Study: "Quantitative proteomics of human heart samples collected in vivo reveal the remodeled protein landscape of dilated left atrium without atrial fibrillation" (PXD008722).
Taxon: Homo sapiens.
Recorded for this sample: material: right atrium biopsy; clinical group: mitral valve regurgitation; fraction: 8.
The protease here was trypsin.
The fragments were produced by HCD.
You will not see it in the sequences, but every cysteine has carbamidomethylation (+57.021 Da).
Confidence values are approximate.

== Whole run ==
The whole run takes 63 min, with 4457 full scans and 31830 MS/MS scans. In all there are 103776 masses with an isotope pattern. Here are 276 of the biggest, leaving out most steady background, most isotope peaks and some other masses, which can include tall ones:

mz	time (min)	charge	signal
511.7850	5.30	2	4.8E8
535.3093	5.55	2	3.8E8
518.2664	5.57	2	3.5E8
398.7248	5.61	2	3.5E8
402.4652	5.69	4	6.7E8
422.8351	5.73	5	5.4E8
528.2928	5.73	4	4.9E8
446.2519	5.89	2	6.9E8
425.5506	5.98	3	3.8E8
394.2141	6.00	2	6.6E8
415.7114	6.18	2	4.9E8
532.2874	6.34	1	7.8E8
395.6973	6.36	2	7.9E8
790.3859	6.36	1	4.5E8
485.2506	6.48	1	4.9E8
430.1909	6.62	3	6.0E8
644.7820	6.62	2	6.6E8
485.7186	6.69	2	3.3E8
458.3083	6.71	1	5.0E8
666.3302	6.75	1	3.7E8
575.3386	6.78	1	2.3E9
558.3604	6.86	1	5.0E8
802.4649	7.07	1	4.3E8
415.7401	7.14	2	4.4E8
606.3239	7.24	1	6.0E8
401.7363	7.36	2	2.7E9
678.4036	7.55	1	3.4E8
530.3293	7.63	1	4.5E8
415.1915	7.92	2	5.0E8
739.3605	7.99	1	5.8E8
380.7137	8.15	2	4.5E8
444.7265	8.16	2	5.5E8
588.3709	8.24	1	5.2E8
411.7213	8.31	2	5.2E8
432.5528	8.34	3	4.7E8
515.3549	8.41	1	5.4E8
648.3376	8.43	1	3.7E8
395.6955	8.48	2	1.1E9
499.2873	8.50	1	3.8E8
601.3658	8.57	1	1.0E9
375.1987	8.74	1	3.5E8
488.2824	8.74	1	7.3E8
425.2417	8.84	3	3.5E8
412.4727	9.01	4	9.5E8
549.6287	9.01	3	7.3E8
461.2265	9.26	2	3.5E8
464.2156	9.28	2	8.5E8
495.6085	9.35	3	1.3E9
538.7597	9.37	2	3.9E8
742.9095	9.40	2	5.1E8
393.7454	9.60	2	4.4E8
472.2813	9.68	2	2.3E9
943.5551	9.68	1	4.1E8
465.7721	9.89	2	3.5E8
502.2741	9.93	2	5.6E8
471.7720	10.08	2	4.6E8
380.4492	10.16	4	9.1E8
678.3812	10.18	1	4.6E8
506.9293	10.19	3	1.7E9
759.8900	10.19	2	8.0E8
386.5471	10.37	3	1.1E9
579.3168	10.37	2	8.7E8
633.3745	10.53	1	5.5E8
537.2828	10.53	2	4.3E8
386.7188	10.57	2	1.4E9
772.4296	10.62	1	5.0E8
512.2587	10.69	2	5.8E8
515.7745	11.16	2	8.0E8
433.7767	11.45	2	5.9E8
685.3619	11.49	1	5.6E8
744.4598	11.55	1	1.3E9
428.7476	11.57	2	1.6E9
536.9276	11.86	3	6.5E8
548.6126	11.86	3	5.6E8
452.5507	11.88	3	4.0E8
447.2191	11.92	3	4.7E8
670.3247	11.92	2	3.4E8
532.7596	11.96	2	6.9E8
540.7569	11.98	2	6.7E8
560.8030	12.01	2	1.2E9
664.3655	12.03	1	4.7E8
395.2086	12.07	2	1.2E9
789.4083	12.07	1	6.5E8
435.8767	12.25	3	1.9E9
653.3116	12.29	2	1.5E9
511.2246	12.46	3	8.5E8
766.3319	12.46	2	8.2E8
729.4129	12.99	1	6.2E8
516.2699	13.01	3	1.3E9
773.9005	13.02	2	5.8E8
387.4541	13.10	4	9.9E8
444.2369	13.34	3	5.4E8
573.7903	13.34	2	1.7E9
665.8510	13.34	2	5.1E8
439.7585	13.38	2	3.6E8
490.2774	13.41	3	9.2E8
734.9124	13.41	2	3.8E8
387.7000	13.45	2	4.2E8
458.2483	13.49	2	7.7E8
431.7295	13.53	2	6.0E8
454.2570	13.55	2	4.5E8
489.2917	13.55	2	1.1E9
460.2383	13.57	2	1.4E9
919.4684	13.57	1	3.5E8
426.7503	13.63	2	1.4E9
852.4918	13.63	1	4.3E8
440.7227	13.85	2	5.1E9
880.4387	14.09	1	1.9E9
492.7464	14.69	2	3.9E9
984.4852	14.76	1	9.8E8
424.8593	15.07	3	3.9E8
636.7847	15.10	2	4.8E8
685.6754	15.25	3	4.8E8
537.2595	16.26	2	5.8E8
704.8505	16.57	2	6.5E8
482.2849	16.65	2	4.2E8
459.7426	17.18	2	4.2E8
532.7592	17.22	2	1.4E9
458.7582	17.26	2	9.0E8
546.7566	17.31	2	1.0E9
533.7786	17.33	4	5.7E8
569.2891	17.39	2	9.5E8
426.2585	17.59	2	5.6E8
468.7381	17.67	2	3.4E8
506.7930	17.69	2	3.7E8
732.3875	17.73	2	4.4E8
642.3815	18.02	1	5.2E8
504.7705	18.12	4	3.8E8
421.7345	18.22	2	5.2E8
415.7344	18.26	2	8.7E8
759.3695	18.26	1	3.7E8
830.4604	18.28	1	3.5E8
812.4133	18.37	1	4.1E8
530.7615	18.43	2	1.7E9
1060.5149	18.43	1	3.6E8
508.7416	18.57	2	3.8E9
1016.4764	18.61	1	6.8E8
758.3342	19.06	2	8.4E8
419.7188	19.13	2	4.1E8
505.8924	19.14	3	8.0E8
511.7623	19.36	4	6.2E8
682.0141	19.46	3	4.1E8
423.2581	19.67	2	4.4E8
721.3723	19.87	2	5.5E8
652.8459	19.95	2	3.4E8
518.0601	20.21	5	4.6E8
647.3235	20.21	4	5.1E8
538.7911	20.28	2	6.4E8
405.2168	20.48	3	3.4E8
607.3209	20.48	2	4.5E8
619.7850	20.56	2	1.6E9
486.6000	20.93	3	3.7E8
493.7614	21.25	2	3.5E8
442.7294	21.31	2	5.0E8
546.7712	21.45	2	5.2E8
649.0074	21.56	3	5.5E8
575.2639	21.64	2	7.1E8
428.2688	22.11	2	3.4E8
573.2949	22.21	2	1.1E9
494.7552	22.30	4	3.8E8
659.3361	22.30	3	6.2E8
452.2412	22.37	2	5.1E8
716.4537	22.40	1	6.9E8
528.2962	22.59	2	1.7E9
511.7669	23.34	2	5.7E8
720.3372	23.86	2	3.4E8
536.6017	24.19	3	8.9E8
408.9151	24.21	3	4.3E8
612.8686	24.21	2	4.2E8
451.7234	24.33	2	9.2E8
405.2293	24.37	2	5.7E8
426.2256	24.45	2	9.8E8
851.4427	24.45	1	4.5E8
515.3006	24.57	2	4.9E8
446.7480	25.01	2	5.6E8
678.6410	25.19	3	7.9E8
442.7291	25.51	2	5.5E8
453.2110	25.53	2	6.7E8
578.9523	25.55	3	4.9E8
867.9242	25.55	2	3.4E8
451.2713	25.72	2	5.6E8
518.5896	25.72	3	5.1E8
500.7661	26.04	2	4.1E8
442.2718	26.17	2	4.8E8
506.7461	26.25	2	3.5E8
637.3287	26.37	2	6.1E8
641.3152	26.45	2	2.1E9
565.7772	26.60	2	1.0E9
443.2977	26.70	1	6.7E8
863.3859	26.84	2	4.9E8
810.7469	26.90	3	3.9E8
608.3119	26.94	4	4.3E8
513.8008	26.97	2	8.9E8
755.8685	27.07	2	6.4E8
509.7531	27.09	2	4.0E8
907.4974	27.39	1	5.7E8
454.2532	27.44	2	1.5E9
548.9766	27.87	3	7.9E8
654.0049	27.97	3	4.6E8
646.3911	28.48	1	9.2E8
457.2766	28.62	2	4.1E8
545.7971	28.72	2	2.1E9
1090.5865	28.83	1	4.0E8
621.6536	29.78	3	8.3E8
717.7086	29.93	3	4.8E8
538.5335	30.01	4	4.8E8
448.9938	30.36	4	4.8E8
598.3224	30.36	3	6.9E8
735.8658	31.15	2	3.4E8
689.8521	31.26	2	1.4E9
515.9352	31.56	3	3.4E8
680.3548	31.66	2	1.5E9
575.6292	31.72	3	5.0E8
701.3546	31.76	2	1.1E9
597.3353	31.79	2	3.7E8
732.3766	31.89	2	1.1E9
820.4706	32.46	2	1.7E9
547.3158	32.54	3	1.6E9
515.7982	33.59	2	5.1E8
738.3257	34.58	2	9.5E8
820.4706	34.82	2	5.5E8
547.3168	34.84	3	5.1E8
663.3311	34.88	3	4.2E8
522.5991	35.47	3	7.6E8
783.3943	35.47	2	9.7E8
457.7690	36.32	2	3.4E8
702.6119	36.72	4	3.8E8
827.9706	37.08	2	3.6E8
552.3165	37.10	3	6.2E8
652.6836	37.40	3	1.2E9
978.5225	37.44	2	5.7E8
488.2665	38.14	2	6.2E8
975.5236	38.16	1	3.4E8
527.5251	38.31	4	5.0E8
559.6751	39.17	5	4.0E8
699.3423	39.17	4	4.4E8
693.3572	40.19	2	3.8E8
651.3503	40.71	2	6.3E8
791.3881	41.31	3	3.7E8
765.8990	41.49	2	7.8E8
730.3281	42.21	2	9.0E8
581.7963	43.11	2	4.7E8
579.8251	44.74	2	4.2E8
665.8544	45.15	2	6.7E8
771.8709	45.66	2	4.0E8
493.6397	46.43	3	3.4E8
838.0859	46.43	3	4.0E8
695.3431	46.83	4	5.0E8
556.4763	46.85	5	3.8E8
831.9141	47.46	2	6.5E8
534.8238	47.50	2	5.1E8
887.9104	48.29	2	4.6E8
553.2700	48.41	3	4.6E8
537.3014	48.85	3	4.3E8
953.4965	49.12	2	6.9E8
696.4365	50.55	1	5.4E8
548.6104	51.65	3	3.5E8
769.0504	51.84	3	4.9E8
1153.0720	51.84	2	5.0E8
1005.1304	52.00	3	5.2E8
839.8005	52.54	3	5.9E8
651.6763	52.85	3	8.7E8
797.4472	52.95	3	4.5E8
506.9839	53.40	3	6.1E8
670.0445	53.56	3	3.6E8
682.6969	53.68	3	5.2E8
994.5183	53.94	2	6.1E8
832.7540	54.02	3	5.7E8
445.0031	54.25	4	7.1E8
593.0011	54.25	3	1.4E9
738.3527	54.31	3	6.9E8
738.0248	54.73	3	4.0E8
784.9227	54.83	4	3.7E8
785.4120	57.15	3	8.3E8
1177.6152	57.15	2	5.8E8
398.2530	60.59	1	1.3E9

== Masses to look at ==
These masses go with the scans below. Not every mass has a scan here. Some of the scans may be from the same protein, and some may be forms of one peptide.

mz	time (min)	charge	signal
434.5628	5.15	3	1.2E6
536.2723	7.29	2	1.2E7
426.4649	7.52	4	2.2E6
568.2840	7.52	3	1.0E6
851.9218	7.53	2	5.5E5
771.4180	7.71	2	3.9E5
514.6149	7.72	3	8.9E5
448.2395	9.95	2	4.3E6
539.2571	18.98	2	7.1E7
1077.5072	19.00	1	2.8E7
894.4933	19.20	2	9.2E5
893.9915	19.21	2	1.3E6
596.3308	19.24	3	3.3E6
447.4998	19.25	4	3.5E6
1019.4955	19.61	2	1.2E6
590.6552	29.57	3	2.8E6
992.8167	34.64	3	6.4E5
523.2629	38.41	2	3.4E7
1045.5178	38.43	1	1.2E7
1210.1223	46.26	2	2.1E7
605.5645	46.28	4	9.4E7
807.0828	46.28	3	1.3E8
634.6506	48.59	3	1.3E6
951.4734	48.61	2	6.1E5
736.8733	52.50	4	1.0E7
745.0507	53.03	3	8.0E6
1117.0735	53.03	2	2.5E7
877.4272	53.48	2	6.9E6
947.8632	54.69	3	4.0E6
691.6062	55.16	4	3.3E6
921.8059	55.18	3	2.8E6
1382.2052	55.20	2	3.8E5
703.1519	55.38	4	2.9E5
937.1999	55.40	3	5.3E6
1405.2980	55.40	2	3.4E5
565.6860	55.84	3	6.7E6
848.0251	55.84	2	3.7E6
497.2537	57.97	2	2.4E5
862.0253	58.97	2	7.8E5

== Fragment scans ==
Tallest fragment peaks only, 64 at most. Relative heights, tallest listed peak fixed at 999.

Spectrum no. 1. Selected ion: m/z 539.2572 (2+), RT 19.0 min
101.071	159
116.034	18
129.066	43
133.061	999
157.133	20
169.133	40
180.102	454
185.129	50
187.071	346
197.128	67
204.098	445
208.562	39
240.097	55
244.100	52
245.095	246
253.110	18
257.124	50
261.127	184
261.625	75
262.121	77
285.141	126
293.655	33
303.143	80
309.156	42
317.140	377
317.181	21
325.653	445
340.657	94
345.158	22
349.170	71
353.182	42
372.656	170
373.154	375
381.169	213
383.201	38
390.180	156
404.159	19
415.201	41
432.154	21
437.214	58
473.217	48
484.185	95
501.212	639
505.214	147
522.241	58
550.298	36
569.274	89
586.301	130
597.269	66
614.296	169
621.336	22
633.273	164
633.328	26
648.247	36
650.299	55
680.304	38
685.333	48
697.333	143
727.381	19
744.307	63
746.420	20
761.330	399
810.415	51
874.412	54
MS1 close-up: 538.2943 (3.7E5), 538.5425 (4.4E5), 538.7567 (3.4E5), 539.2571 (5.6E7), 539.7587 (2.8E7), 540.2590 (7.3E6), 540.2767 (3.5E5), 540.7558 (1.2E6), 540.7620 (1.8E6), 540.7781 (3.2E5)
Putative IDs:
* LM(+15.99)PM(+15.99)QQIAN: 99%
Ion assignments: y1 (133.06), y2 (204.10), y3 (317.18), b2 (261.13), b4 (505.21), b5 (633.27), b6 (761.33), b7 (874.41), y1-NH3 (116.03), y2-NH3 (187.07), b2-CH4SO (197.13), b5-CH4SO (569.27), b6-CH4SO (697.33), b6-NH3 (744.31), b7-CH4SO (810.42), int(PM(+15.99)Q) (373.15), int(M(+15.99)QQ) (404.16), int(PM(+15.99)QQ) (501.21), int(PM(+15.99)QQI) (614.30), int(PM(+15.99)QQIA) (685.33), immonium Q (101.07)

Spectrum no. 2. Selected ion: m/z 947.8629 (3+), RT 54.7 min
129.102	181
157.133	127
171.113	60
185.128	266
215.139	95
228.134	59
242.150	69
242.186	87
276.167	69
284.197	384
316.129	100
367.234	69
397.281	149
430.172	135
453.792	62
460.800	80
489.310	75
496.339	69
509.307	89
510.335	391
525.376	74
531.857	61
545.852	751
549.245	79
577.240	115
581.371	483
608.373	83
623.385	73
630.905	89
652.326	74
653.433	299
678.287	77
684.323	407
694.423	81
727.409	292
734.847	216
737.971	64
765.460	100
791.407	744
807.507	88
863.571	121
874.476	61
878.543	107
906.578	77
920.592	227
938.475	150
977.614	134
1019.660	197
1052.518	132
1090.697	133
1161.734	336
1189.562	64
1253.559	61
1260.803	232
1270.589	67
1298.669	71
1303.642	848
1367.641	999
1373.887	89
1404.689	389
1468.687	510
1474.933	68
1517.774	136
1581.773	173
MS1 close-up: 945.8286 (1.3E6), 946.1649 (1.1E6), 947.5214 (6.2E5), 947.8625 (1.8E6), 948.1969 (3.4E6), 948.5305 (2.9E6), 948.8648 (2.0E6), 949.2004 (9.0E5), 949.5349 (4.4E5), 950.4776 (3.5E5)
Putative IDs:
* ALVLKQPIGVAAVITPW(+31.99)NFPSAM(+15.99)ITR: 85%
Ion assignments: y2 (276.17), y7 (791.41), y8 (938.48), y9 (1052.52), y10 (1270.59), y11 (1367.64), y11++ (684.32), y12 (1468.69), y12++ (734.85), y13 (1581.77), b2 (185.13), b3 (284.20), b4 (397.28), b5 (525.38), b6 (653.43), b8 (863.57), b9 (920.59), b9++ (460.80), b10 (1019.66), b10++ (510.34), b11 (1090.70), b11++ (545.85), b12 (1161.73), b12++ (581.37), b13 (1260.80), b13++ (630.91), b14 (1373.89), b15 (1474.93), b15++ (737.97), y7-CH4SO (727.41), y8-CH4SO (874.48), y10-NH3 (1253.56), y11-CH4SO (1303.64), y11-CH4SO++ (652.33), y12-CH4SO (1404.69), y13-CH4SO (1517.77), b7-NH3++ (367.23), a2 (157.13), int(IG) (171.11), int(IT) (215.14), int(GVA) (228.13), int(VAA) (242.15), int(LK) (242.19), int(PW(+31.99)) (316.13), int(PW(+31.99)N) (430.17), int(PIGVAA) (509.31), int(PW(+31.99)NF) (577.24)

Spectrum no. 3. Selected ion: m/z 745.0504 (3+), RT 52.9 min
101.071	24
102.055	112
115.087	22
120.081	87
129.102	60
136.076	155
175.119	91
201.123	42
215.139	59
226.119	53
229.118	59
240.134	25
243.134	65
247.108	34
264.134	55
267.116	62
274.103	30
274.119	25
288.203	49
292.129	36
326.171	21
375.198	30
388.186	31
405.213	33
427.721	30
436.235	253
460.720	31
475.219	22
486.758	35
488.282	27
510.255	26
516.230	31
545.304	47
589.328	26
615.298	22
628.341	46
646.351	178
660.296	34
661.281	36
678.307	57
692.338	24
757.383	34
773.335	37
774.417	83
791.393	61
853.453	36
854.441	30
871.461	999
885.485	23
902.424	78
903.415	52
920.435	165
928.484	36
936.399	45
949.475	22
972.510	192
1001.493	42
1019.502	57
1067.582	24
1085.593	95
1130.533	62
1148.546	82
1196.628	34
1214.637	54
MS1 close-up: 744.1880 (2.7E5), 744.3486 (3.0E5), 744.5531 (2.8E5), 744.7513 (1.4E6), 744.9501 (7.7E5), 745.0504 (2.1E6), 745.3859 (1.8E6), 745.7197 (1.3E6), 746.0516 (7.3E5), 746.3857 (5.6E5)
Putative IDs:
* QYLSGELEVELTPQGTLAER: 99%
Ion assignments: y1 (175.12), y3 (375.20), y4 (488.28), y5 (589.33), y6 (646.35), y7 (774.42), y8 (871.46), y8++ (436.24), y9 (972.51), y9++ (486.76), y10 (1085.59), y11 (1214.64), b2 (292.13), b3 (405.21), b6 (678.31), b7 (791.39), b8 (920.44), b9 (1019.50), b10 (1148.55), y6-H2O (628.34), y7-NH3 (757.38), y8-H2O (853.45), y8-NH3 (854.44), y8-NH3++ (427.72), y10-H2O (1067.58), y11-H2O (1196.63), b2-H2O (274.12), b3-NH3 (388.19), b4-NH3 (475.22), b6-H2O (660.30), b6-NH3 (661.28), b8-H2O (902.42), b8-NH3 (903.42), b9-H2O (1001.49), b10-H2O (1130.53), a1 (101.07), a2 (264.13), int(LS) (201.12), int(LT) (215.14), int(PQ) (226.12), int(EV) (229.12), int(EL) (243.13), int(SGE) (274.10), immonium E (102.06), immonium Y (136.08)

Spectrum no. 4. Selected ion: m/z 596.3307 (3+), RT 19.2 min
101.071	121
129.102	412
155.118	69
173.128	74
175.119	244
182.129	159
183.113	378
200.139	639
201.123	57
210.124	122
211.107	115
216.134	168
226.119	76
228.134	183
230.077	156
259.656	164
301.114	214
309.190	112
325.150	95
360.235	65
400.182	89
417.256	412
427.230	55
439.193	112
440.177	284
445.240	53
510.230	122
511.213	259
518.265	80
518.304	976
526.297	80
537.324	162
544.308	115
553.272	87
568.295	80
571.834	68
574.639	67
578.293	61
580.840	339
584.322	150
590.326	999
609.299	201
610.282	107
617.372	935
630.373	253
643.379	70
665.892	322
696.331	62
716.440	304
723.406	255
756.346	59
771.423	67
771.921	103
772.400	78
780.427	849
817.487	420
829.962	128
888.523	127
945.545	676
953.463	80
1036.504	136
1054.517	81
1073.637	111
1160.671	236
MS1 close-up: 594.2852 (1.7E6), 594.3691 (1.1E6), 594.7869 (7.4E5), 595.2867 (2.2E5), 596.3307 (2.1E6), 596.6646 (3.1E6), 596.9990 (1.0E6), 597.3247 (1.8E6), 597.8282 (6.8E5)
Putative IDs:
* QVNDAVSKGATVVTGGKR: 99%
Ion assignments: y1 (175.12), y3 (360.24), y4 (417.26), y5 (518.30), y5++ (259.66), y6 (617.37), y6++ (309.19), y7 (716.44), y8 (817.49), y9 (888.52), y10 (945.55), y11 (1073.64), y11++ (537.32), y12 (1160.67), y12++ (580.84), y13++ (630.37), y14++ (665.89), y15++ (723.41), y16++ (780.43), y17++ (829.96), b2 (228.13), y12-H2O++ (571.83), y16-H2O++ (771.42), y16-NH3++ (771.92), b2-H2O (210.12), b2-NH3 (211.11), b3-NH3 (325.15), b4-H2O (439.19), b4-NH3 (440.18), b5-H2O (510.23), b5-NH3 (511.21), b6-H2O (609.30), b6-NH3 (610.28), b7-H2O (696.33), b10-NH3 (953.46), b11-NH3 (1054.52), a1 (101.07), a2 (200.14), precursor-H2O+++ (590.33), int(TV-CO) (173.13), int(TV-H2O) (183.11), int(TV) (201.12), int(SK) (216.13), int(ND) (230.08), int(NDA) (301.11), int(VNDA) (400.18)

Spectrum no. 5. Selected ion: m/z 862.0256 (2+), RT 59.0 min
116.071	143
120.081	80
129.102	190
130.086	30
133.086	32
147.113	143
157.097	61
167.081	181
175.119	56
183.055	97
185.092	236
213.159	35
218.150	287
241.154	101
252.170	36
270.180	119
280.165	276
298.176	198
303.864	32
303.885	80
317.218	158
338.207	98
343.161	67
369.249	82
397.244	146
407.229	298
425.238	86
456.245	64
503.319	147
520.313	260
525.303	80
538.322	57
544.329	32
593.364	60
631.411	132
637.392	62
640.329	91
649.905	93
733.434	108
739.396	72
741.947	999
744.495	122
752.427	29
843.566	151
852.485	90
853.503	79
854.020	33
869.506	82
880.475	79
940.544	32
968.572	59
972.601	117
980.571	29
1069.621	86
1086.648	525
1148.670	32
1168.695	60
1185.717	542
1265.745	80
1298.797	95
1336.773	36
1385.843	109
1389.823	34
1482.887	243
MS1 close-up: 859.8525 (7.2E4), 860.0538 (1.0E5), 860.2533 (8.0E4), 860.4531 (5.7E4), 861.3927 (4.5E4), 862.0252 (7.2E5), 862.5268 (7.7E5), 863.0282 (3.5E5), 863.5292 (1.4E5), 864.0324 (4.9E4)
Putative IDs:
* (+27.99)-VLPSIVNEVLKSVVAK: 85%
Ion assignments: y1 (147.11), y2 (218.15), y3 (317.22), y5 (503.32), y6 (631.41), y7 (744.50), y8 (843.57), y9 (972.60), y10 (1086.65), y11 (1185.72), y11++ (593.36), y12 (1298.80), y12++ (649.91), y13 (1385.84), y14 (1482.89), y14++ (741.95), b2 (241.15), b3 (338.21), b4 (425.24), b5 (538.32), b6 (637.39), b8 (880.48), y1-H2O (129.10), y1-NH3 (130.09), y10-NH3 (1069.62), y11-NH3 (1168.70), b4-H2O (407.23), b5-H2O (520.31), a2 (213.16), a4 (397.24), a8 (852.49), precursor-NH3++ (853.50), int(PS-CO) (157.10), int(PS-H2O) (167.08), int(PS) (185.09), int(VVA) (270.18), int(LPS-H2O) (280.17), int(LPS) (298.18), int(VNE) (343.16), int(IVNE) (456.25), int(PSIVNE) (640.33)

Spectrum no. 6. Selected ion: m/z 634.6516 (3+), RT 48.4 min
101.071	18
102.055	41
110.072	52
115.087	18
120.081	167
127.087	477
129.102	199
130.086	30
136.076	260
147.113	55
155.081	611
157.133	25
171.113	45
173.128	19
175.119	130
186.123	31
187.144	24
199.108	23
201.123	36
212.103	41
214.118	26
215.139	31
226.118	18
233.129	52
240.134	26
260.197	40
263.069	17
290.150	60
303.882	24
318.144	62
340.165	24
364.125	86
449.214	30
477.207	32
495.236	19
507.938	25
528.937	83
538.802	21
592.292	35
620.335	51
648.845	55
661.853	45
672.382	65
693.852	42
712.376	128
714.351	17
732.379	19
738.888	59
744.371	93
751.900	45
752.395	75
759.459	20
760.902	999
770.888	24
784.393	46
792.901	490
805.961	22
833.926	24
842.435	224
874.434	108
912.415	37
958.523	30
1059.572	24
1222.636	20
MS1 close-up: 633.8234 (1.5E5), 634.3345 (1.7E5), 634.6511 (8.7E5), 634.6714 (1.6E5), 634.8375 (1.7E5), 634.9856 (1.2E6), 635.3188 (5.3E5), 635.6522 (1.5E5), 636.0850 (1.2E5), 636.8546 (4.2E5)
Putative IDs:
* GPYPTM(+15.99)YTFRPWTIR: 99%
Ion assignments: y1 (175.12), y5 (672.38), y8++ (538.80), y9++ (620.34), y10++ (693.85), y11++ (744.37), y12++ (792.90), y12+++ (528.94), y13++ (874.43), b2 (155.08), b3 (318.14), y3-H2O++ (186.12), y7-NH3 (958.52), y8-NH3 (1059.57), y9-NH3 (1222.64), y10-CH4SO++ (661.85), y11-CH4SO++ (712.38), y12-CH4SO++ (760.90), y12-NH3++ (784.39), y13-CH4SO++ (842.44), a2 (127.09), a3 (290.15), int(PT-CO) (171.11), int(TI-CO) (187.14), int(PT) (199.11), int(TI) (215.14), immonium F (120.08), immonium Y (136.08)

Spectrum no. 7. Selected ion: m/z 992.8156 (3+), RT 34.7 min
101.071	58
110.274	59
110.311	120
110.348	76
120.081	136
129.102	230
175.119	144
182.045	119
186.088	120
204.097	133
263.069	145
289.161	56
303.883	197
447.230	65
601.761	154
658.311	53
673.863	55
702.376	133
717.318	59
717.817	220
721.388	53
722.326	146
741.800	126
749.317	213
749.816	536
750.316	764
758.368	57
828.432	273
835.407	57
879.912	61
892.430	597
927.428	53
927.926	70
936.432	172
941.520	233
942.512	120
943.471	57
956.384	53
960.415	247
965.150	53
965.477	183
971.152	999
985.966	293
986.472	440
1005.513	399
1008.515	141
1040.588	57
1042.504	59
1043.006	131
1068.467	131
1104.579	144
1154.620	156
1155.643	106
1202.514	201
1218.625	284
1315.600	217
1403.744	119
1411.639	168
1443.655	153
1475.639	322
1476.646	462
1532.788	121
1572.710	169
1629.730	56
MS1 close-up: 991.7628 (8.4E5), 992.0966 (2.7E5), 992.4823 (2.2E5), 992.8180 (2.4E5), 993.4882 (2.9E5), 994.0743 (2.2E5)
Putative IDs:
* ENPRNFSDNQLQEGKNVIGLQM(+15.99)GTNR via the M+1 peak: 99%
Ion assignments: y1 (175.12), y2 (289.16), y4 (447.23), y6 (722.33), y7 (835.41), y8 (892.43), y9 (1005.51), y10 (1104.58), y11 (1218.63), y12++ (673.86), y13 (1403.74), y13++ (702.38), y14 (1532.79), y18++ (1008.52), b8 (960.42), b10 (1202.51), b10++ (601.76), b11 (1315.60), b11++ (658.31), b12 (1443.66), b13 (1572.71), b14 (1629.73), b16++ (936.43), b17++ (985.97), b18++ (1042.50), y8-CH4SO (828.43), y9-CH4SO (941.52), y10-CH4SO (1040.59), y11-CH4SO (1154.62), b16-H2O++ (927.43), b16-NH3++ (927.93), precursor-CH4SO+++ (971.15), precursor-H2O+++ (986.47), immonium Q (101.07), immonium F (120.08), b18++ iso1 (1043.01)

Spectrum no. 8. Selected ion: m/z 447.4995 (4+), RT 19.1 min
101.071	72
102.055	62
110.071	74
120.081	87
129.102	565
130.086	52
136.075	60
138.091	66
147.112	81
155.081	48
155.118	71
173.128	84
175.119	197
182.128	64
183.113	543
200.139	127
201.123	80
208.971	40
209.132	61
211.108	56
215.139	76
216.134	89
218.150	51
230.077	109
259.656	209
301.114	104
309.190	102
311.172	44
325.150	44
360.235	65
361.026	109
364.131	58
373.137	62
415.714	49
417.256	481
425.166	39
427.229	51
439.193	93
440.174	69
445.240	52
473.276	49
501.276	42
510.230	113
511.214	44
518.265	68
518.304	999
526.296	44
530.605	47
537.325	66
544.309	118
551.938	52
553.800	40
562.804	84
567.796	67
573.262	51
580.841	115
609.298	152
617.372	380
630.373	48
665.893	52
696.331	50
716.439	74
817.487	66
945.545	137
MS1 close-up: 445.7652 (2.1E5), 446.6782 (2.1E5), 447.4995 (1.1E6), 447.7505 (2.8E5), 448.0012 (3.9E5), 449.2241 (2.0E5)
Same neutral mass as scan 4, in a different charge state and at about the same time. Shared peaks include that scan's y6++, y7, y8, y10, y11++, y12++, y13++ and y14++.
Putative IDs:
* QVNDAVSKGATVVTGGKR: 99%
Ion assignments: y1 (175.12), y3 (360.24), y4 (417.26), y4++ (209.13), y5 (518.30), y5++ (259.66), y6 (617.37), y6++ (309.19), y7 (716.44), y8 (817.49), y10 (945.55), y10++ (473.28), y11++ (537.33), y12++ (580.84), y13++ (630.37), y14++ (665.89), y5-NH3 (501.28), b2-NH3 (211.11), b3-NH3 (325.15), b4-H2O (439.19), b4-NH3 (440.17), b5-H2O (510.23), b5-NH3 (511.21), b6-H2O (609.30), b7-H2O (696.33), a1 (101.07), a2 (200.14), int(TV-CO) (173.13), int(TV-H2O) (183.11), int(TV) (201.12), int(SK) (216.13), int(ND) (230.08), int(NDA) (301.11)

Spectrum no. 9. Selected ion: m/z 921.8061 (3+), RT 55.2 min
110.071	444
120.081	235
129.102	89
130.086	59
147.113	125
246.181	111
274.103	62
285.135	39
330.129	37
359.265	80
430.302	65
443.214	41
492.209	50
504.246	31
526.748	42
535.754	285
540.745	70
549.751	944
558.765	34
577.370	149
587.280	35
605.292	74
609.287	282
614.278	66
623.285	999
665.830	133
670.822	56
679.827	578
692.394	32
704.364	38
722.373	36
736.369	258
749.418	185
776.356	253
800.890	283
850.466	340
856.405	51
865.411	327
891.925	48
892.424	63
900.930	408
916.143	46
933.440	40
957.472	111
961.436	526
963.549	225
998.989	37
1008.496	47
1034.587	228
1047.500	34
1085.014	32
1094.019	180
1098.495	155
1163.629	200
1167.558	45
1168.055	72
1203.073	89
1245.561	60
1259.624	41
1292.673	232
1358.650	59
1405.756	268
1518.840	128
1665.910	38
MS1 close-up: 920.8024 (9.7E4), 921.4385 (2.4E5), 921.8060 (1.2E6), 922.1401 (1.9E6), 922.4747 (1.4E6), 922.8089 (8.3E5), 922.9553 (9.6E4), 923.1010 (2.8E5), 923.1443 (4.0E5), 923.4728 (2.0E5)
Putative IDs:
* EVREFN(+0.98)GQHFILEEAITGDFALVK: 90%
Ion assignments: y1 (147.11), y2 (246.18), y3 (359.27), y4 (430.30), y5 (577.37), y6 (692.39), y7 (749.42), y8 (850.47), y9 (963.55), y10 (1034.59), y11 (1163.63), y12 (1292.67), y13 (1405.76), y14 (1518.84), y15 (1665.91), b6 (776.36), b8 (961.44), b9 (1098.50), b9++ (549.75), b10 (1245.56), b10++ (623.29), b11 (1358.65), b11++ (679.83), b12++ (736.37), b13++ (800.89), b14++ (865.41), b15++ (900.93), b16++ (957.47), b19++ (1094.02), b20++ (1167.56), b21++ (1203.07), b22++ (1259.62), y1-H2O (129.10), y1-NH3 (130.09), b9-H2O++ (540.75), b10-H2O++ (614.28), b11-H2O++ (670.82), b14-H2O++ (856.41), b15-H2O++ (891.93), b15-NH3++ (892.42), b17-H2O++ (998.99), b19-H2O++ (1085.01), a8 (933.44), int(TGD) (274.10), int(HF) (285.14), int(EEA) (330.13), int(LEEA) (443.21), immonium H (110.07), immonium F (120.08), b20++ iso1 (1168.06)

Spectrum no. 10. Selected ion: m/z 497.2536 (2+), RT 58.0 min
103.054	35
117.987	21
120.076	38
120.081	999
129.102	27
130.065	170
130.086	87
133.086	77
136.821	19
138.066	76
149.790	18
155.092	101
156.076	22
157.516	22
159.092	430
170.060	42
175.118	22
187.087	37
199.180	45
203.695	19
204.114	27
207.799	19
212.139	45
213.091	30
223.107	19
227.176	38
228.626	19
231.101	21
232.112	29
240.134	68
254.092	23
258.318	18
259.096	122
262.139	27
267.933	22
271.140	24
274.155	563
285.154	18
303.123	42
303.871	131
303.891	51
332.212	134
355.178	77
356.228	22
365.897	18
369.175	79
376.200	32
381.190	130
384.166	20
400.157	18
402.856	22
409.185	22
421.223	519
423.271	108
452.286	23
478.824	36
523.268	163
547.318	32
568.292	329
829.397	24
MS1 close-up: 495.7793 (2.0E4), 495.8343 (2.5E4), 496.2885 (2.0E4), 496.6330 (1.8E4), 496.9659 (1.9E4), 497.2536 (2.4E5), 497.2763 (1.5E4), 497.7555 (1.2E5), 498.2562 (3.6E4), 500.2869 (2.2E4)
Putative IDs: unknown

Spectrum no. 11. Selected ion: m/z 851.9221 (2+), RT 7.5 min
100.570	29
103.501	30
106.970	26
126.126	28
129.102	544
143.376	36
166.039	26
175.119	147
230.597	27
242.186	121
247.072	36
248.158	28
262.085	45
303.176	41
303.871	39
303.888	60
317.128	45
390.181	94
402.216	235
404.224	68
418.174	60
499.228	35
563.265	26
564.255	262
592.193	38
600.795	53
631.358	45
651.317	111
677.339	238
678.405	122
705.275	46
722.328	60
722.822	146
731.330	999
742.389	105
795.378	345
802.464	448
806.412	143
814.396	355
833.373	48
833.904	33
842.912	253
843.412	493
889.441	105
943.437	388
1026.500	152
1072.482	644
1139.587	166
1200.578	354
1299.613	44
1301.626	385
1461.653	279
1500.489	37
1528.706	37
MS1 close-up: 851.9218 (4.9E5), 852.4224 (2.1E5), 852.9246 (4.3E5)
Putative IDs:
* LKCTKEEHLCTQR: 99%
Ion assignments: y1 (175.12), y2 (303.18), y3 (404.22), y4 (564.26), y5 (677.34), y6 (814.40), y7 (943.44), y8 (1072.48), y9 (1200.58), y9++ (600.80), y10 (1301.63), y10++ (651.32), y11 (1461.65), y11++ (731.33), y12++ (795.38), b2 (242.19), b3 (402.22), b5 (631.36), b7 (889.44), b8 (1026.50), b9 (1139.59), b10 (1299.61), y11-H2O++ (722.33), y11-NH3++ (722.82), b6-H2O (742.39), precursor-H2O++ (842.91), precursor-NH3++ (843.41), int(CT) (262.09), int(KCT) (390.18)

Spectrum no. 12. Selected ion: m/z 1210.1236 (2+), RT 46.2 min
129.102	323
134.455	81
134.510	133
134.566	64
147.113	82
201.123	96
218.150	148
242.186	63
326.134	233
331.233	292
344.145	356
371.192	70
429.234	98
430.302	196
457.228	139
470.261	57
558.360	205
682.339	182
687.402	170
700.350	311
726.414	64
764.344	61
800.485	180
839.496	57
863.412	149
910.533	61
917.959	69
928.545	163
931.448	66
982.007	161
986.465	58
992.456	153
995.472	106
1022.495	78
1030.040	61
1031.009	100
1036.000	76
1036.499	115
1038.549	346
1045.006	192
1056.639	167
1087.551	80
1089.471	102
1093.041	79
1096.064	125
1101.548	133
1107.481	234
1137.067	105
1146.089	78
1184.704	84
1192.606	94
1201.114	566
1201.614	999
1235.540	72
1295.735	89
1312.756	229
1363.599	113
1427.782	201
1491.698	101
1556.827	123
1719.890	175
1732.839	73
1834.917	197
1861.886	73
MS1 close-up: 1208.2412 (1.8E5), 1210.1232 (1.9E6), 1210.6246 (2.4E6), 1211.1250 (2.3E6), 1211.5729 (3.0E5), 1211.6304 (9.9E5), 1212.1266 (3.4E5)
Putative IDs:
* EVDLKDYEDQQKQLEQVIAK: 99%
Ion assignments: y1 (147.11), y2 (218.15), y3 (331.23), y4 (430.30), y5 (558.36), y6 (687.40), y7 (800.49), y8 (928.55), y9 (1056.64), y10 (1184.70), y11 (1312.76), y12 (1427.78), y13 (1556.83), y14 (1719.89), y15 (1834.92), y15++ (917.96), y16++ (982.01), y17++ (1038.55), y18++ (1096.06), b3 (344.15), b4 (457.23), b6 (700.35), b7 (863.41), b8 (992.46), b9 (1107.48), b10 (1235.54), b11 (1363.60), b12 (1491.70), b14 (1732.84), b15 (1861.89), b15++ (931.45), b16++ (995.47), b17++ (1045.01), b18++ (1101.55), b19++ (1137.07), y1-H2O (129.10), y8-H2O (910.53), y11-NH3 (1295.74), y17-NH3++ (1030.04), y18-NH3++ (1087.55), b3-H2O (326.13), b6-H2O (682.34), b9-H2O (1089.47), b16-H2O++ (986.47), b17-H2O++ (1036.00), b17-NH3++ (1036.50), b18-NH3++ (1093.04), a2 (201.12), a4 (429.23), precursor-H2O++ (1201.11), precursor-NH3++ (1201.61), int(LK) (242.19), int(QLE) (371.19), int(LEQV) (470.26)

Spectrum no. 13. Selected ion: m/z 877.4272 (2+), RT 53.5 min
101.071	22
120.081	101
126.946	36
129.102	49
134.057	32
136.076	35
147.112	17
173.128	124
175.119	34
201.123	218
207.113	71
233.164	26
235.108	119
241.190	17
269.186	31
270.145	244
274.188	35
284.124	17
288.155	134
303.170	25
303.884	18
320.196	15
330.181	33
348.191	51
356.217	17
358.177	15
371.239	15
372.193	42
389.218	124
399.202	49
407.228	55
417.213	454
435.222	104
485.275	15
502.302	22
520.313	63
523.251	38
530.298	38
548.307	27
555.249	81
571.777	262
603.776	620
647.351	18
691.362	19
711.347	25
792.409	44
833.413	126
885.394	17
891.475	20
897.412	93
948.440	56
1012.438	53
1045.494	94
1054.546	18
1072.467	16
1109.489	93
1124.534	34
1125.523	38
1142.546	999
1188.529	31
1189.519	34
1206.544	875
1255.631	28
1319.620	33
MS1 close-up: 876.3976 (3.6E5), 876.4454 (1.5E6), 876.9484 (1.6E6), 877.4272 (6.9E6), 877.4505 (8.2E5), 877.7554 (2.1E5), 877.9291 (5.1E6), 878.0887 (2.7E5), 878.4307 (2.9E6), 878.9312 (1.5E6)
Putative IDs:
* SISFIPPDGEFELM(+15.99)R: 99%
Ion assignments: y1 (175.12), y5 (711.35), y7 (897.41), y8 (1012.44), y9 (1109.49), y9++ (555.25), y10 (1206.54), y10++ (603.78), b2 (201.12), b3 (288.16), b4 (435.22), b5 (548.31), b12 (1319.62), y3-CH4SO (371.24), y5-CH4SO (647.35), y7-CH4SO (833.41), y8-CH4SO (948.44), y9-CH4SO (1045.49), y9-CH4SO++ (523.25), y10-CH4SO (1142.55), y10-H2O (1188.53), y10-NH3 (1189.52), y10-CH4SO++ (571.78), y11-CH4SO (1255.63), b3-H2O (270.15), b4-H2O (417.21), b5-H2O (530.30), a2 (173.13), a4 (407.23), a5 (520.31), int(SF-CO) (207.11), int(SF) (235.11), int(ISF-H2O) (330.18), int(ISF) (348.19), immonium F (120.08)

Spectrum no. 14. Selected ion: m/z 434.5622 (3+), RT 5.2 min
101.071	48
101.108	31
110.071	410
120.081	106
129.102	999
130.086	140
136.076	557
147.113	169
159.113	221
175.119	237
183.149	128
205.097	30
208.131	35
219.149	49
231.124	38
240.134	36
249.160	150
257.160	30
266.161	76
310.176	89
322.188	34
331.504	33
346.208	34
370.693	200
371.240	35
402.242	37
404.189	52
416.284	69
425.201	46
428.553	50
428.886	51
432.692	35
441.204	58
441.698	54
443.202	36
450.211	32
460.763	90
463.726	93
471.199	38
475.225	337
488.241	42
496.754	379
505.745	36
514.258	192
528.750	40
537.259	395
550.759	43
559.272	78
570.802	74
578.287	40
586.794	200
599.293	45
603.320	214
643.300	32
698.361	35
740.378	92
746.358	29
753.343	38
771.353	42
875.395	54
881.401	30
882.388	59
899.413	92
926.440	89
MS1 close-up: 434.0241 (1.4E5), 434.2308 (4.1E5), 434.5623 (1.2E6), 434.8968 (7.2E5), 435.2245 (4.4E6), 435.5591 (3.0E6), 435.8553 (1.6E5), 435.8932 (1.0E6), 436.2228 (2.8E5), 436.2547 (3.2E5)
Putative IDs:
* KVFGEHKANDR via the M+1 peak: 90%
Ion assignments: y1 (175.12), y3 (404.19), y4 (475.23), y5 (603.32), y6 (740.38), y6++ (370.69), y8 (926.44), y8++ (463.73), y9++ (537.26), y10++ (586.79), b6 (698.36), y9-NH3++ (528.75), a1 (101.11), precursor-NH3+++ (428.55), int(FGEH) (471.20), immonium H (110.07), immonium F (120.08), precursor-NH3+++ iso1 (428.89)

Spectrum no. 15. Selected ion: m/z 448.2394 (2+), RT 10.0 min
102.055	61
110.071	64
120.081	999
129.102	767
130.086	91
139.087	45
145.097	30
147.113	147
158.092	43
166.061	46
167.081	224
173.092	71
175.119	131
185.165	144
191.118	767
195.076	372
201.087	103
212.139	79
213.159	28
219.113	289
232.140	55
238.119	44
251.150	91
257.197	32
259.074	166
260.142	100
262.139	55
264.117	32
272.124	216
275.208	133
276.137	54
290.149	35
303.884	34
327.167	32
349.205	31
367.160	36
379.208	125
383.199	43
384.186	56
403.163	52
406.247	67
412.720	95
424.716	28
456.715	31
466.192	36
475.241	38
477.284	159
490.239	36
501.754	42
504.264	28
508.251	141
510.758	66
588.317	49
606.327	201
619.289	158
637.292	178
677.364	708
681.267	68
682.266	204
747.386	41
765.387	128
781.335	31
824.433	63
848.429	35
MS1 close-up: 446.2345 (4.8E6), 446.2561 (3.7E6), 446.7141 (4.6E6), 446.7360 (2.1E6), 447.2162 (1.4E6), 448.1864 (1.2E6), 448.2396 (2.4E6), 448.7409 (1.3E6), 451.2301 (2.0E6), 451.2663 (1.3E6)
Putative IDs:
* AFAEAMKK: 99%
Ion assignments: y1 (147.11), y2 (275.21), y3 (406.25), y4 (477.28), y5 (606.33), y6 (677.36), y7 (824.43), y7++ (412.72), b2 (219.11), b3 (290.15), y1-H2O (129.10), y1-NH3 (130.09), y2-H2O (257.20), y5-H2O (588.32), a2 (191.12), int(AE-CO) (173.09), int(AE) (201.09), int(MK) (260.14), int(AEA) (272.12), int(AEAM) (403.16), immonium E (102.06), immonium F (120.08)

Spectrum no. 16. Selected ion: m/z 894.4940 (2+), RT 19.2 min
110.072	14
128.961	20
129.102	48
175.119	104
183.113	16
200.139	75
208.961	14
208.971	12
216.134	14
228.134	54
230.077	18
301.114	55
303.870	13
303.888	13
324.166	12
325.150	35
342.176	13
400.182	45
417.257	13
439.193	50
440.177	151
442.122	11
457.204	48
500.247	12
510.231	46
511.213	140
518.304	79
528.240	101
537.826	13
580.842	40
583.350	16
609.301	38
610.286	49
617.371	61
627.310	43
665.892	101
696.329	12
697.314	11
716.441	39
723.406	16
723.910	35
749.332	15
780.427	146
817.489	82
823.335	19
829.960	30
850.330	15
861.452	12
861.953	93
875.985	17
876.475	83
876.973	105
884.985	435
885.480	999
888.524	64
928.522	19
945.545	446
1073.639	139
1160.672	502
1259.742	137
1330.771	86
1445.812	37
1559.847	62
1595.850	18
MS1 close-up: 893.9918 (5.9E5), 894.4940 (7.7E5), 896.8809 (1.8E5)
Putative IDs:
* QVNDAVSKGATVVTGGKR via the M+1 peak: 99%
Ion assignments: y1 (175.12), y4 (417.26), y5 (518.30), y6 (617.37), y7 (716.44), y8 (817.49), y9 (888.52), y10 (945.55), y11 (1073.64), y12 (1160.67), y12++ (580.84), y13 (1259.74), y14 (1330.77), y14++ (665.89), y15 (1445.81), y15++ (723.41), y16 (1559.85), y16++ (780.43), y17++ (829.96), b2 (228.13), b3 (342.18), b4 (457.20), b5 (528.24), b6 (627.31), y10-NH3 (928.52), b3-H2O (324.17), b3-NH3 (325.15), b4-H2O (439.19), b4-NH3 (440.18), b5-H2O (510.23), b5-NH3 (511.21), b6-H2O (609.30), b6-NH3 (610.29), b7-H2O (696.33), b7-NH3 (697.31), b17-NH3 (1595.85), a2 (200.14), a5 (500.25), precursor-H2O++ (884.99), precursor-NH3++ (885.48), int(SK) (216.13), int(ND) (230.08), int(NDA) (301.11), int(VNDA) (400.18), y15++ iso1 (723.91)

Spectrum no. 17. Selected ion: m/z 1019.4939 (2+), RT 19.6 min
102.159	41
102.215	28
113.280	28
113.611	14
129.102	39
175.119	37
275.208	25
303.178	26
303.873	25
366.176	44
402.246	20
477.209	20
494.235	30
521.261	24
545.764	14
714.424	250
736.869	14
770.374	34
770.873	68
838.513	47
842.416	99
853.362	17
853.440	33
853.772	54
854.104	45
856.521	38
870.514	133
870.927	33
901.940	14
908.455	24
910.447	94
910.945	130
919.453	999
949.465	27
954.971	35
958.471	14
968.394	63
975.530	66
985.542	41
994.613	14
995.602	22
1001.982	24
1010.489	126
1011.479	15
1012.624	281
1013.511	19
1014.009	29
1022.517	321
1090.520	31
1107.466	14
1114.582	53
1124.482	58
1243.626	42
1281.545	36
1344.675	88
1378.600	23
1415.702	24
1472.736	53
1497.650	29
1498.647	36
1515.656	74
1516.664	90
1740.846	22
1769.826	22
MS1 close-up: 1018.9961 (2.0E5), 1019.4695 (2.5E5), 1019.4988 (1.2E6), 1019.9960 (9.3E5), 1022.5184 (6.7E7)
Putative IDs:
* EAPGPNGATEEDGVPSKVQR: 99%
Ion assignments: y1 (175.12), y2 (303.18), y3 (402.25), y6 (714.42), y8 (870.51), y9 (985.54), y10 (1114.58), y11 (1243.63), y12 (1344.68), y13 (1415.70), y14 (1472.74), y14++ (736.87), y16++ (842.42), y17 (1740.85), y17++ (870.93), y18++ (919.45), y19++ (954.97), y18-H2O++ (910.45), y18-NH3++ (910.95), precursor-H2O++ (1010.49), int(PGPN) (366.18), int(PGPNGA) (494.24)

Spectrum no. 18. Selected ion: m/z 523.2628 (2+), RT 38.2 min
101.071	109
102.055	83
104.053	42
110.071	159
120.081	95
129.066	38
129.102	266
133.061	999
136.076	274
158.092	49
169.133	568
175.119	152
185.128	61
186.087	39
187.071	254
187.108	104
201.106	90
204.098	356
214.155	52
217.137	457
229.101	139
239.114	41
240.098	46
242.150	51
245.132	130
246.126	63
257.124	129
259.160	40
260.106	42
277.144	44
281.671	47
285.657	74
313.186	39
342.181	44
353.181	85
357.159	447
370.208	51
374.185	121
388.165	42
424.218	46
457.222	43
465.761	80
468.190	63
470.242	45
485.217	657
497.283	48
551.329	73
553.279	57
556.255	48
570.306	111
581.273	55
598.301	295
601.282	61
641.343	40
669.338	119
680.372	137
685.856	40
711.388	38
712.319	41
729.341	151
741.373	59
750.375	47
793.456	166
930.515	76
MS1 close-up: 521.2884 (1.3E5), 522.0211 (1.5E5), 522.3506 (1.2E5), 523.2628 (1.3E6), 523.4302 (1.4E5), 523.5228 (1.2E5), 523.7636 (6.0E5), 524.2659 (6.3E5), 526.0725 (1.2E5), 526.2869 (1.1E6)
Against scan 1, this peptide measures about 31.99 Da lighter. The peaks in common include scan 1's y1 and y2. Moved by the same mass: that scan's b5 to 601.28, b6 to 729.34.
Putative IDs:
* LMPMQQIAN: 99%
Ion assignments: y1 (133.06), y2 (204.10), b2 (245.13), b3 (342.18), b5 (601.28), b6 (729.34), y2-H2O (186.09), y2-NH3 (187.07), b6-NH3 (712.32), a2 (217.14), int(QIA) (313.19), int(PMQ) (357.16), int(QQI) (370.21), int(MQQ) (388.17), int(PMQQ) (485.22), int(PMQQI) (598.30), int(PMQQIA) (669.34), immonium Q (101.07), immonium M (104.05)

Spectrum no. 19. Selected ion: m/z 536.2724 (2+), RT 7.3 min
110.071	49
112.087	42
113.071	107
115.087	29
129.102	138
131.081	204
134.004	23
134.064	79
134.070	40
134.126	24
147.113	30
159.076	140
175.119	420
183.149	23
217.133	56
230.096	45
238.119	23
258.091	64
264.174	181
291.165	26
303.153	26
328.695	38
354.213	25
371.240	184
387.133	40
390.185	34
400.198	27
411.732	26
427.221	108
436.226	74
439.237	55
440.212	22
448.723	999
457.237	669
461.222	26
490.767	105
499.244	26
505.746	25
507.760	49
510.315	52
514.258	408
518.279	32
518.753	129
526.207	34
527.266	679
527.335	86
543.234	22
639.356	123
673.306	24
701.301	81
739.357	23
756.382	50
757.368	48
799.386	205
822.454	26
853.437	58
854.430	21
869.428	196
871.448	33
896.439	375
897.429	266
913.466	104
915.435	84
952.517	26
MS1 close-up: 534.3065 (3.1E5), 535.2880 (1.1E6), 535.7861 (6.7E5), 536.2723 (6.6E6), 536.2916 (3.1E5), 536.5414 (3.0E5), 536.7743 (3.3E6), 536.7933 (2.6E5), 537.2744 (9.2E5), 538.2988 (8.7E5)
Putative IDs:
* GTPCERPVR: 99%
Ion assignments: y1 (175.12), y3 (371.24), y4++ (264.17), y5++ (328.70), y7 (913.47), y7++ (457.24), y8++ (507.76), b2 (159.08), b6 (701.30), b8 (897.43), y3-NH3 (354.21), y4-NH3 (510.32), y5-NH3 (639.36), y6-NH3 (799.39), y6-NH3++ (400.20), y7-NH3 (896.44), y7-NH3++ (448.72), y8-NH3++ (499.24), b3-H2O (238.12), b8-H2O++ (440.21), a2 (131.08), a6 (673.31), a8 (869.43), precursor-H2O++ (527.27), int(PC-CO) (230.10), int(PC) (258.09), int(PCE) (387.13), int(PCER) (543.23), int(PCERPV) (739.36), immonium R-NH3 (112.09)

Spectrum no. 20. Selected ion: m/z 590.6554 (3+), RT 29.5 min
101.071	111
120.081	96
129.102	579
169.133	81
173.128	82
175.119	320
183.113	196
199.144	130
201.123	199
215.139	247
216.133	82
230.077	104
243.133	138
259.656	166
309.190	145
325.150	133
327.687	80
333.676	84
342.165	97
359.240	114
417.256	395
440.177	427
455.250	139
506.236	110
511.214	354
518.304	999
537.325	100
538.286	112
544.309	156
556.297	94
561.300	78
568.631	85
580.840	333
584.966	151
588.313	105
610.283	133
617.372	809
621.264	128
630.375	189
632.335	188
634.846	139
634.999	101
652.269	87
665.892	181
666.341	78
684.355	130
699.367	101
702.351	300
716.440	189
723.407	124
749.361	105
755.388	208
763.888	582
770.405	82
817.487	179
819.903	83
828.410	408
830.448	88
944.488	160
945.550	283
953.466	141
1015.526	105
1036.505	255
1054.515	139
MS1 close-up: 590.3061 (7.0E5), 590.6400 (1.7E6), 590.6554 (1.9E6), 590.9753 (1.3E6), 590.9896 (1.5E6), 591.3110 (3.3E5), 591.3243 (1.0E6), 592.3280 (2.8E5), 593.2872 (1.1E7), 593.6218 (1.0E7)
Against scan 8, the neutral mass is about 17.02 Da lighter. The peaks in common include that scan's y6++, y7, y8, y10, y11++, y12++, y13++ and y14++.
Putative IDs:
* (-17.03)-QVNDAVSKGATVVTGGKR: 99%
Ion assignments: y1 (175.12), y4 (417.26), y5 (518.30), y5++ (259.66), y6 (617.37), y6++ (309.19), y7 (716.44), y8 (817.49), y10 (945.55), y11++ (537.33), y12++ (580.84), y13++ (630.38), y14++ (665.89), y15++ (723.41), b3 (325.15), b4 (440.18), b5 (511.21), b6 (610.28), b10 (953.47), b11 (1054.52), b11-H2O (1036.51), a2 (183.11), int(TV-CO) (173.13), int(VV) (199.14), int(TV) (201.12), int(SK) (216.13), int(ND) (230.08), immonium Q (101.07)
Further peaks fit a co-eluting peptide: LEEEIRHLKDEMAR, 3+, precursor 590.31. Ions: b2 (243.13), y4 (506.24), y5 (621.26), y6 (749.36), b6 (770.41)

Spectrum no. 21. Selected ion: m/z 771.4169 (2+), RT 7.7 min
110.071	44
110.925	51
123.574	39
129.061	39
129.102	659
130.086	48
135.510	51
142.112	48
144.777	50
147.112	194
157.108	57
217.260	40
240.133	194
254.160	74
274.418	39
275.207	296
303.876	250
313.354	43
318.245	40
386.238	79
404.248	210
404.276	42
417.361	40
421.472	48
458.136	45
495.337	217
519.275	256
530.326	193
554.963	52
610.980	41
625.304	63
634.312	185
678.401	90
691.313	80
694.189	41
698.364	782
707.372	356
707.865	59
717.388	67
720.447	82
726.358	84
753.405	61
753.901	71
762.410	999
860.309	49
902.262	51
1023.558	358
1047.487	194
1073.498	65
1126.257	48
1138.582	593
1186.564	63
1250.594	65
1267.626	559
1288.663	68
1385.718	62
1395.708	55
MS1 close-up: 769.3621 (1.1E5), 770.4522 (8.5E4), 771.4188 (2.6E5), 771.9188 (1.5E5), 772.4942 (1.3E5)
Putative IDs:
* RPKLPQTSDDEKK: 99%
Ion assignments: y1 (147.11), y2 (275.21), y3 (404.25), y4 (519.28), y9 (1047.49), y11 (1288.66), y12 (1385.72), b2 (254.16), b4 (495.34), b6 (720.45), b9 (1023.56), b10 (1138.58), b11 (1267.63), b12 (1395.71), b12++ (698.36), y1-H2O (129.10), y1-NH3 (130.09), y3-H2O (386.24), b11-NH3 (1250.59), b11-H2O++ (625.30), precursor-H2O++ (762.41)

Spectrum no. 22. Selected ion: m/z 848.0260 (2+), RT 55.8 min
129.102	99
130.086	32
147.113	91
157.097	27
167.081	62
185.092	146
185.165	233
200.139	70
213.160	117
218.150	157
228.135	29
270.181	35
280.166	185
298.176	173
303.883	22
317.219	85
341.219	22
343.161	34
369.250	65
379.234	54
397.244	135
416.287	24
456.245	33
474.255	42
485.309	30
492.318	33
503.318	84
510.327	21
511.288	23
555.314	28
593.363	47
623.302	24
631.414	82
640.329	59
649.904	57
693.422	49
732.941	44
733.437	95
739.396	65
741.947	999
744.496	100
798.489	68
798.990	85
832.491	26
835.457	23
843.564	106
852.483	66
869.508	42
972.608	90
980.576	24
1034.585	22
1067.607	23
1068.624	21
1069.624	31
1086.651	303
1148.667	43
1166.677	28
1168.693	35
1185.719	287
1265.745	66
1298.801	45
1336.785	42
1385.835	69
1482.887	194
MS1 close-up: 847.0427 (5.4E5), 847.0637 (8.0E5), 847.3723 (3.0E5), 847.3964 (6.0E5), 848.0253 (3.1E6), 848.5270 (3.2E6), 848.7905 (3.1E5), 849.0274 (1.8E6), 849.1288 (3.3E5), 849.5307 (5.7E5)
Compared with scan 5, this peptide measures about 28.00 Da lighter. Recurring here: scan 5's y10, y11, y11++, y12, y12++, y13, y14 and y14++. Shifted by that mass: scan 5's b2 to 213.16, b4 to 397.24, b5 to 510.33, b8 to 852.48.
Putative IDs:
* VLPSIVNEVLKSVVAK: 99%
Ion assignments: y1 (147.11), y2 (218.15), y3 (317.22), y4 (416.29), y5 (503.32), y6 (631.41), y7 (744.50), y8 (843.56), y9 (972.61), y10 (1086.65), y11 (1185.72), y11++ (593.36), y12 (1298.80), y12++ (649.90), y13 (1385.84), y13++ (693.42), y14 (1482.89), y14++ (741.95), y15++ (798.49), b2 (213.16), b4 (397.24), b5 (510.33), b8 (852.48), y1-H2O (129.10), y1-NH3 (130.09), y2-H2O (200.14), y5-H2O (485.31), y10-NH3 (1069.62), y11-NH3 (1168.69), y14-H2O++ (732.94), y14-NH3++ (733.44), b4-H2O (379.23), b5-H2O (492.32), b8-NH3 (835.46), a2 (185.17), a4 (369.25), int(PS-CO) (157.10), int(PS-H2O) (167.08), int(PS) (185.09), int(VVA) (270.18), int(LPS-H2O) (280.17), int(LPS) (298.18), int(VNE) (343.16), int(IVNE) (456.25), int(PSIVN) (511.29), int(PSIVNE) (640.33), y15++ iso1 (798.99)

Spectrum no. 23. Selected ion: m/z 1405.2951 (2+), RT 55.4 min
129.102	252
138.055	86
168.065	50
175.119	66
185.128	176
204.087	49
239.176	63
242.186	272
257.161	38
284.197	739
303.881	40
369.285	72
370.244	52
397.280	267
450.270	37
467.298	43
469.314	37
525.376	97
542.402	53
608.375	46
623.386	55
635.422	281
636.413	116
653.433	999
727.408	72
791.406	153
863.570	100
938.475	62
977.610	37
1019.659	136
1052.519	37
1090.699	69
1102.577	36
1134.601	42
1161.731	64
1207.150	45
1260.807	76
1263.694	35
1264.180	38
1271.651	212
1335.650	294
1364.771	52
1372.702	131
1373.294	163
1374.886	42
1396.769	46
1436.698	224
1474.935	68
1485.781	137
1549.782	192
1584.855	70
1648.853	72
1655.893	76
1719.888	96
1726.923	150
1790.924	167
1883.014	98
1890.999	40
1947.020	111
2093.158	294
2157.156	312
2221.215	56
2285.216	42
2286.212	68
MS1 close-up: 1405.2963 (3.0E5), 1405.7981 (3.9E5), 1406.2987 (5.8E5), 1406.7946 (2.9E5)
Relative to scan 2, the neutral mass is about 31.99 Da lighter. Shared peaks include scan 2's b10, b11, b12, b13, b15, y7, y8 and y9. Shifted by that mass: that scan's y11 to 1335.65, y12 to 1436.70, y13 to 1549.78.
Putative IDs:
* ALVLKQPIGVAAVITPWNFPSAM(+15.99)ITR: 99%
Ion assignments: y1 (175.12), y7 (791.41), y8 (938.48), y9 (1052.52), y11 (1335.65), y12 (1436.70), y13 (1549.78), y14 (1648.85), y15 (1719.89), y16 (1790.92), y18 (1947.02), y20 (2157.16), y21 (2285.22), y22++ (1207.15), y23++ (1263.69), b2 (185.13), b3 (284.20), b4 (397.28), b5 (525.38), b6 (653.43), b8 (863.57), b10 (1019.66), b11 (1090.70), b12 (1161.73), b13 (1260.81), b15 (1474.94), y7-CH4SO (727.41), y11-CH4SO (1271.65), y12-CH4SO (1372.70), y13-CH4SO (1485.78), y14-CH4SO (1584.86), y15-CH4SO (1655.89), y16-CH4SO (1726.92), y18-CH4SO (1883.01), y20-CH4SO (2093.16), y21-CH4SO (2221.22), y21-NH3++ (1134.60), b6-H2O (635.42), b6-NH3 (636.41), a4 (369.29), precursor-CH4SO++ (1373.29), precursor-NH3++ (1396.77), int(LK) (242.19), int(KQ) (257.16), int(LKQ) (370.24), int(LKQP) (467.30), int(VLKQ) (469.31), y21 iso1 (2286.21)

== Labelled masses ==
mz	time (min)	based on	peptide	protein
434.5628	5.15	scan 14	KVFGEHKANDR via the M+1 peak	MMUT
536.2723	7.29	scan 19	GTPCERPVR	PCYT1A
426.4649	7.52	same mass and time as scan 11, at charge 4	LKCTKEEHLCTQR	TPM3
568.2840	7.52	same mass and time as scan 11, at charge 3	LKCTKEEHLCTQR	TPM3
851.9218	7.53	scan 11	LKCTKEEHLCTQR	TPM3
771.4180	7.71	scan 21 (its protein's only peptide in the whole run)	RPKLPQTSDDEKK	SLIRP (rests on one peptide)
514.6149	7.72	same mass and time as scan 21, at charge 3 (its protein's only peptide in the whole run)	RPKLPQTSDDEKK	SLIRP (rests on one peptide)
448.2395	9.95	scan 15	AFAEAMKK	ALDH5A1
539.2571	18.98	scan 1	LM(+15.99)PM(+15.99)QQIAN	OXCT1
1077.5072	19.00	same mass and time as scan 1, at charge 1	LM(+15.99)PM(+15.99)QQIAN	OXCT1
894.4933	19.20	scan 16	QVNDAVSKGATVVTGGKR via the M+1 peak	ALDH5A1
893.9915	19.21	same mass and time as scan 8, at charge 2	QVNDAVSKGATVVTGGKR	ALDH5A1
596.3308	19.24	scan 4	QVNDAVSKGATVVTGGKR	ALDH5A1
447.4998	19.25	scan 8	QVNDAVSKGATVVTGGKR	ALDH5A1
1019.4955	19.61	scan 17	EAPGPNGATEEDGVPSKVQR	PCYT1A
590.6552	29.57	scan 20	(-17.03)-QVNDAVSKGATVVTGGKR	ALDH5A1
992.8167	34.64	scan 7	ENPRNFSDNQLQEGKNVIGLQM(+15.99)GTNR via the M+1 peak	TAGLN2
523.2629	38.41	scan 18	LMPMQQIAN	OXCT1
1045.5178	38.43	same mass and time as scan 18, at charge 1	LMPMQQIAN	OXCT1
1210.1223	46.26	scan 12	EVDLKDYEDQQKQLEQVIAK	FGA
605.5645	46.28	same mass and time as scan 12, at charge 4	EVDLKDYEDQQKQLEQVIAK	FGA
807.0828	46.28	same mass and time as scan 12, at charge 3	EVDLKDYEDQQKQLEQVIAK	FGA
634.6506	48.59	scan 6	GPYPTM(+15.99)YTFRPWTIR	MMUT
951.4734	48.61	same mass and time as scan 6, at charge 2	GPYPTM(+15.99)YTFRPWTIR	MMUT
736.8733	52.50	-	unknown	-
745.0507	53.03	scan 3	QYLSGELEVELTPQGTLAER	OXCT1
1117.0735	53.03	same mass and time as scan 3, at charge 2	QYLSGELEVELTPQGTLAER	OXCT1
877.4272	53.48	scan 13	SISFIPPDGEFELM(+15.99)R	AP2M1
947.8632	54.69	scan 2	ALVLKQPIGVAAVITPW(+31.99)NFPSAM(+15.99)ITR	ALDH5A1
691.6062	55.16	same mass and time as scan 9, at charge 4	EVREFN(+0.98)GQHFILEEAITGDFALVK	OXCT1
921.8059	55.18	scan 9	EVREFN(+0.98)GQHFILEEAITGDFALVK	OXCT1
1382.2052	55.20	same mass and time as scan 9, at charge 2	EVREFN(+0.98)GQHFILEEAITGDFALVK	OXCT1
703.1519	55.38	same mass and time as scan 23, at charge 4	ALVLKQPIGVAAVITPWNFPSAM(+15.99)ITR	ALDH5A1
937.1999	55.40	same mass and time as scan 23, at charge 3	ALVLKQPIGVAAVITPWNFPSAM(+15.99)ITR	ALDH5A1
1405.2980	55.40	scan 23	ALVLKQPIGVAAVITPWNFPSAM(+15.99)ITR	ALDH5A1
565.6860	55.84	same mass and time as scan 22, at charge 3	VLPSIVNEVLKSVVAK	PHB2
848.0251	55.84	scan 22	VLPSIVNEVLKSVVAK	PHB2
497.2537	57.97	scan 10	unknown	-
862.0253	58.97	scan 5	(+27.99)-VLPSIVNEVLKSVVAK	PHB2

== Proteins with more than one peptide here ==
- Scans 1, 3, 9 and 18: 3 peptides of Succinyl-CoA:3-ketoacid coenzyme A transferase 1, mitochondrial (OXCT1, P55809). These scans cover residues 125-144, 188-211 and 512-520 of its 520 residues.
- Scans 2, 4, 8, 15, 16, 20 and 23: 3 peptides of Succinate-semialdehyde dehydrogenase, mitochondrial (ALDH5A1, P51649). These scans cover residues 188-213, 359-366 and 395-412 of its 535 residues.
- Scans 6 and 14: 2 peptides of Methylmalonyl-CoA mutase, mitochondrial (MMUT, P22033). These scans cover residues 94-108 and 571-581 of its 750 residues.
- Scans 17 and 19: 2 peptides of Choline-phosphate cytidylyltransferase A (PCYT1A, P49585). These scans cover residues 17-36 and 70-78 of its 367 residues.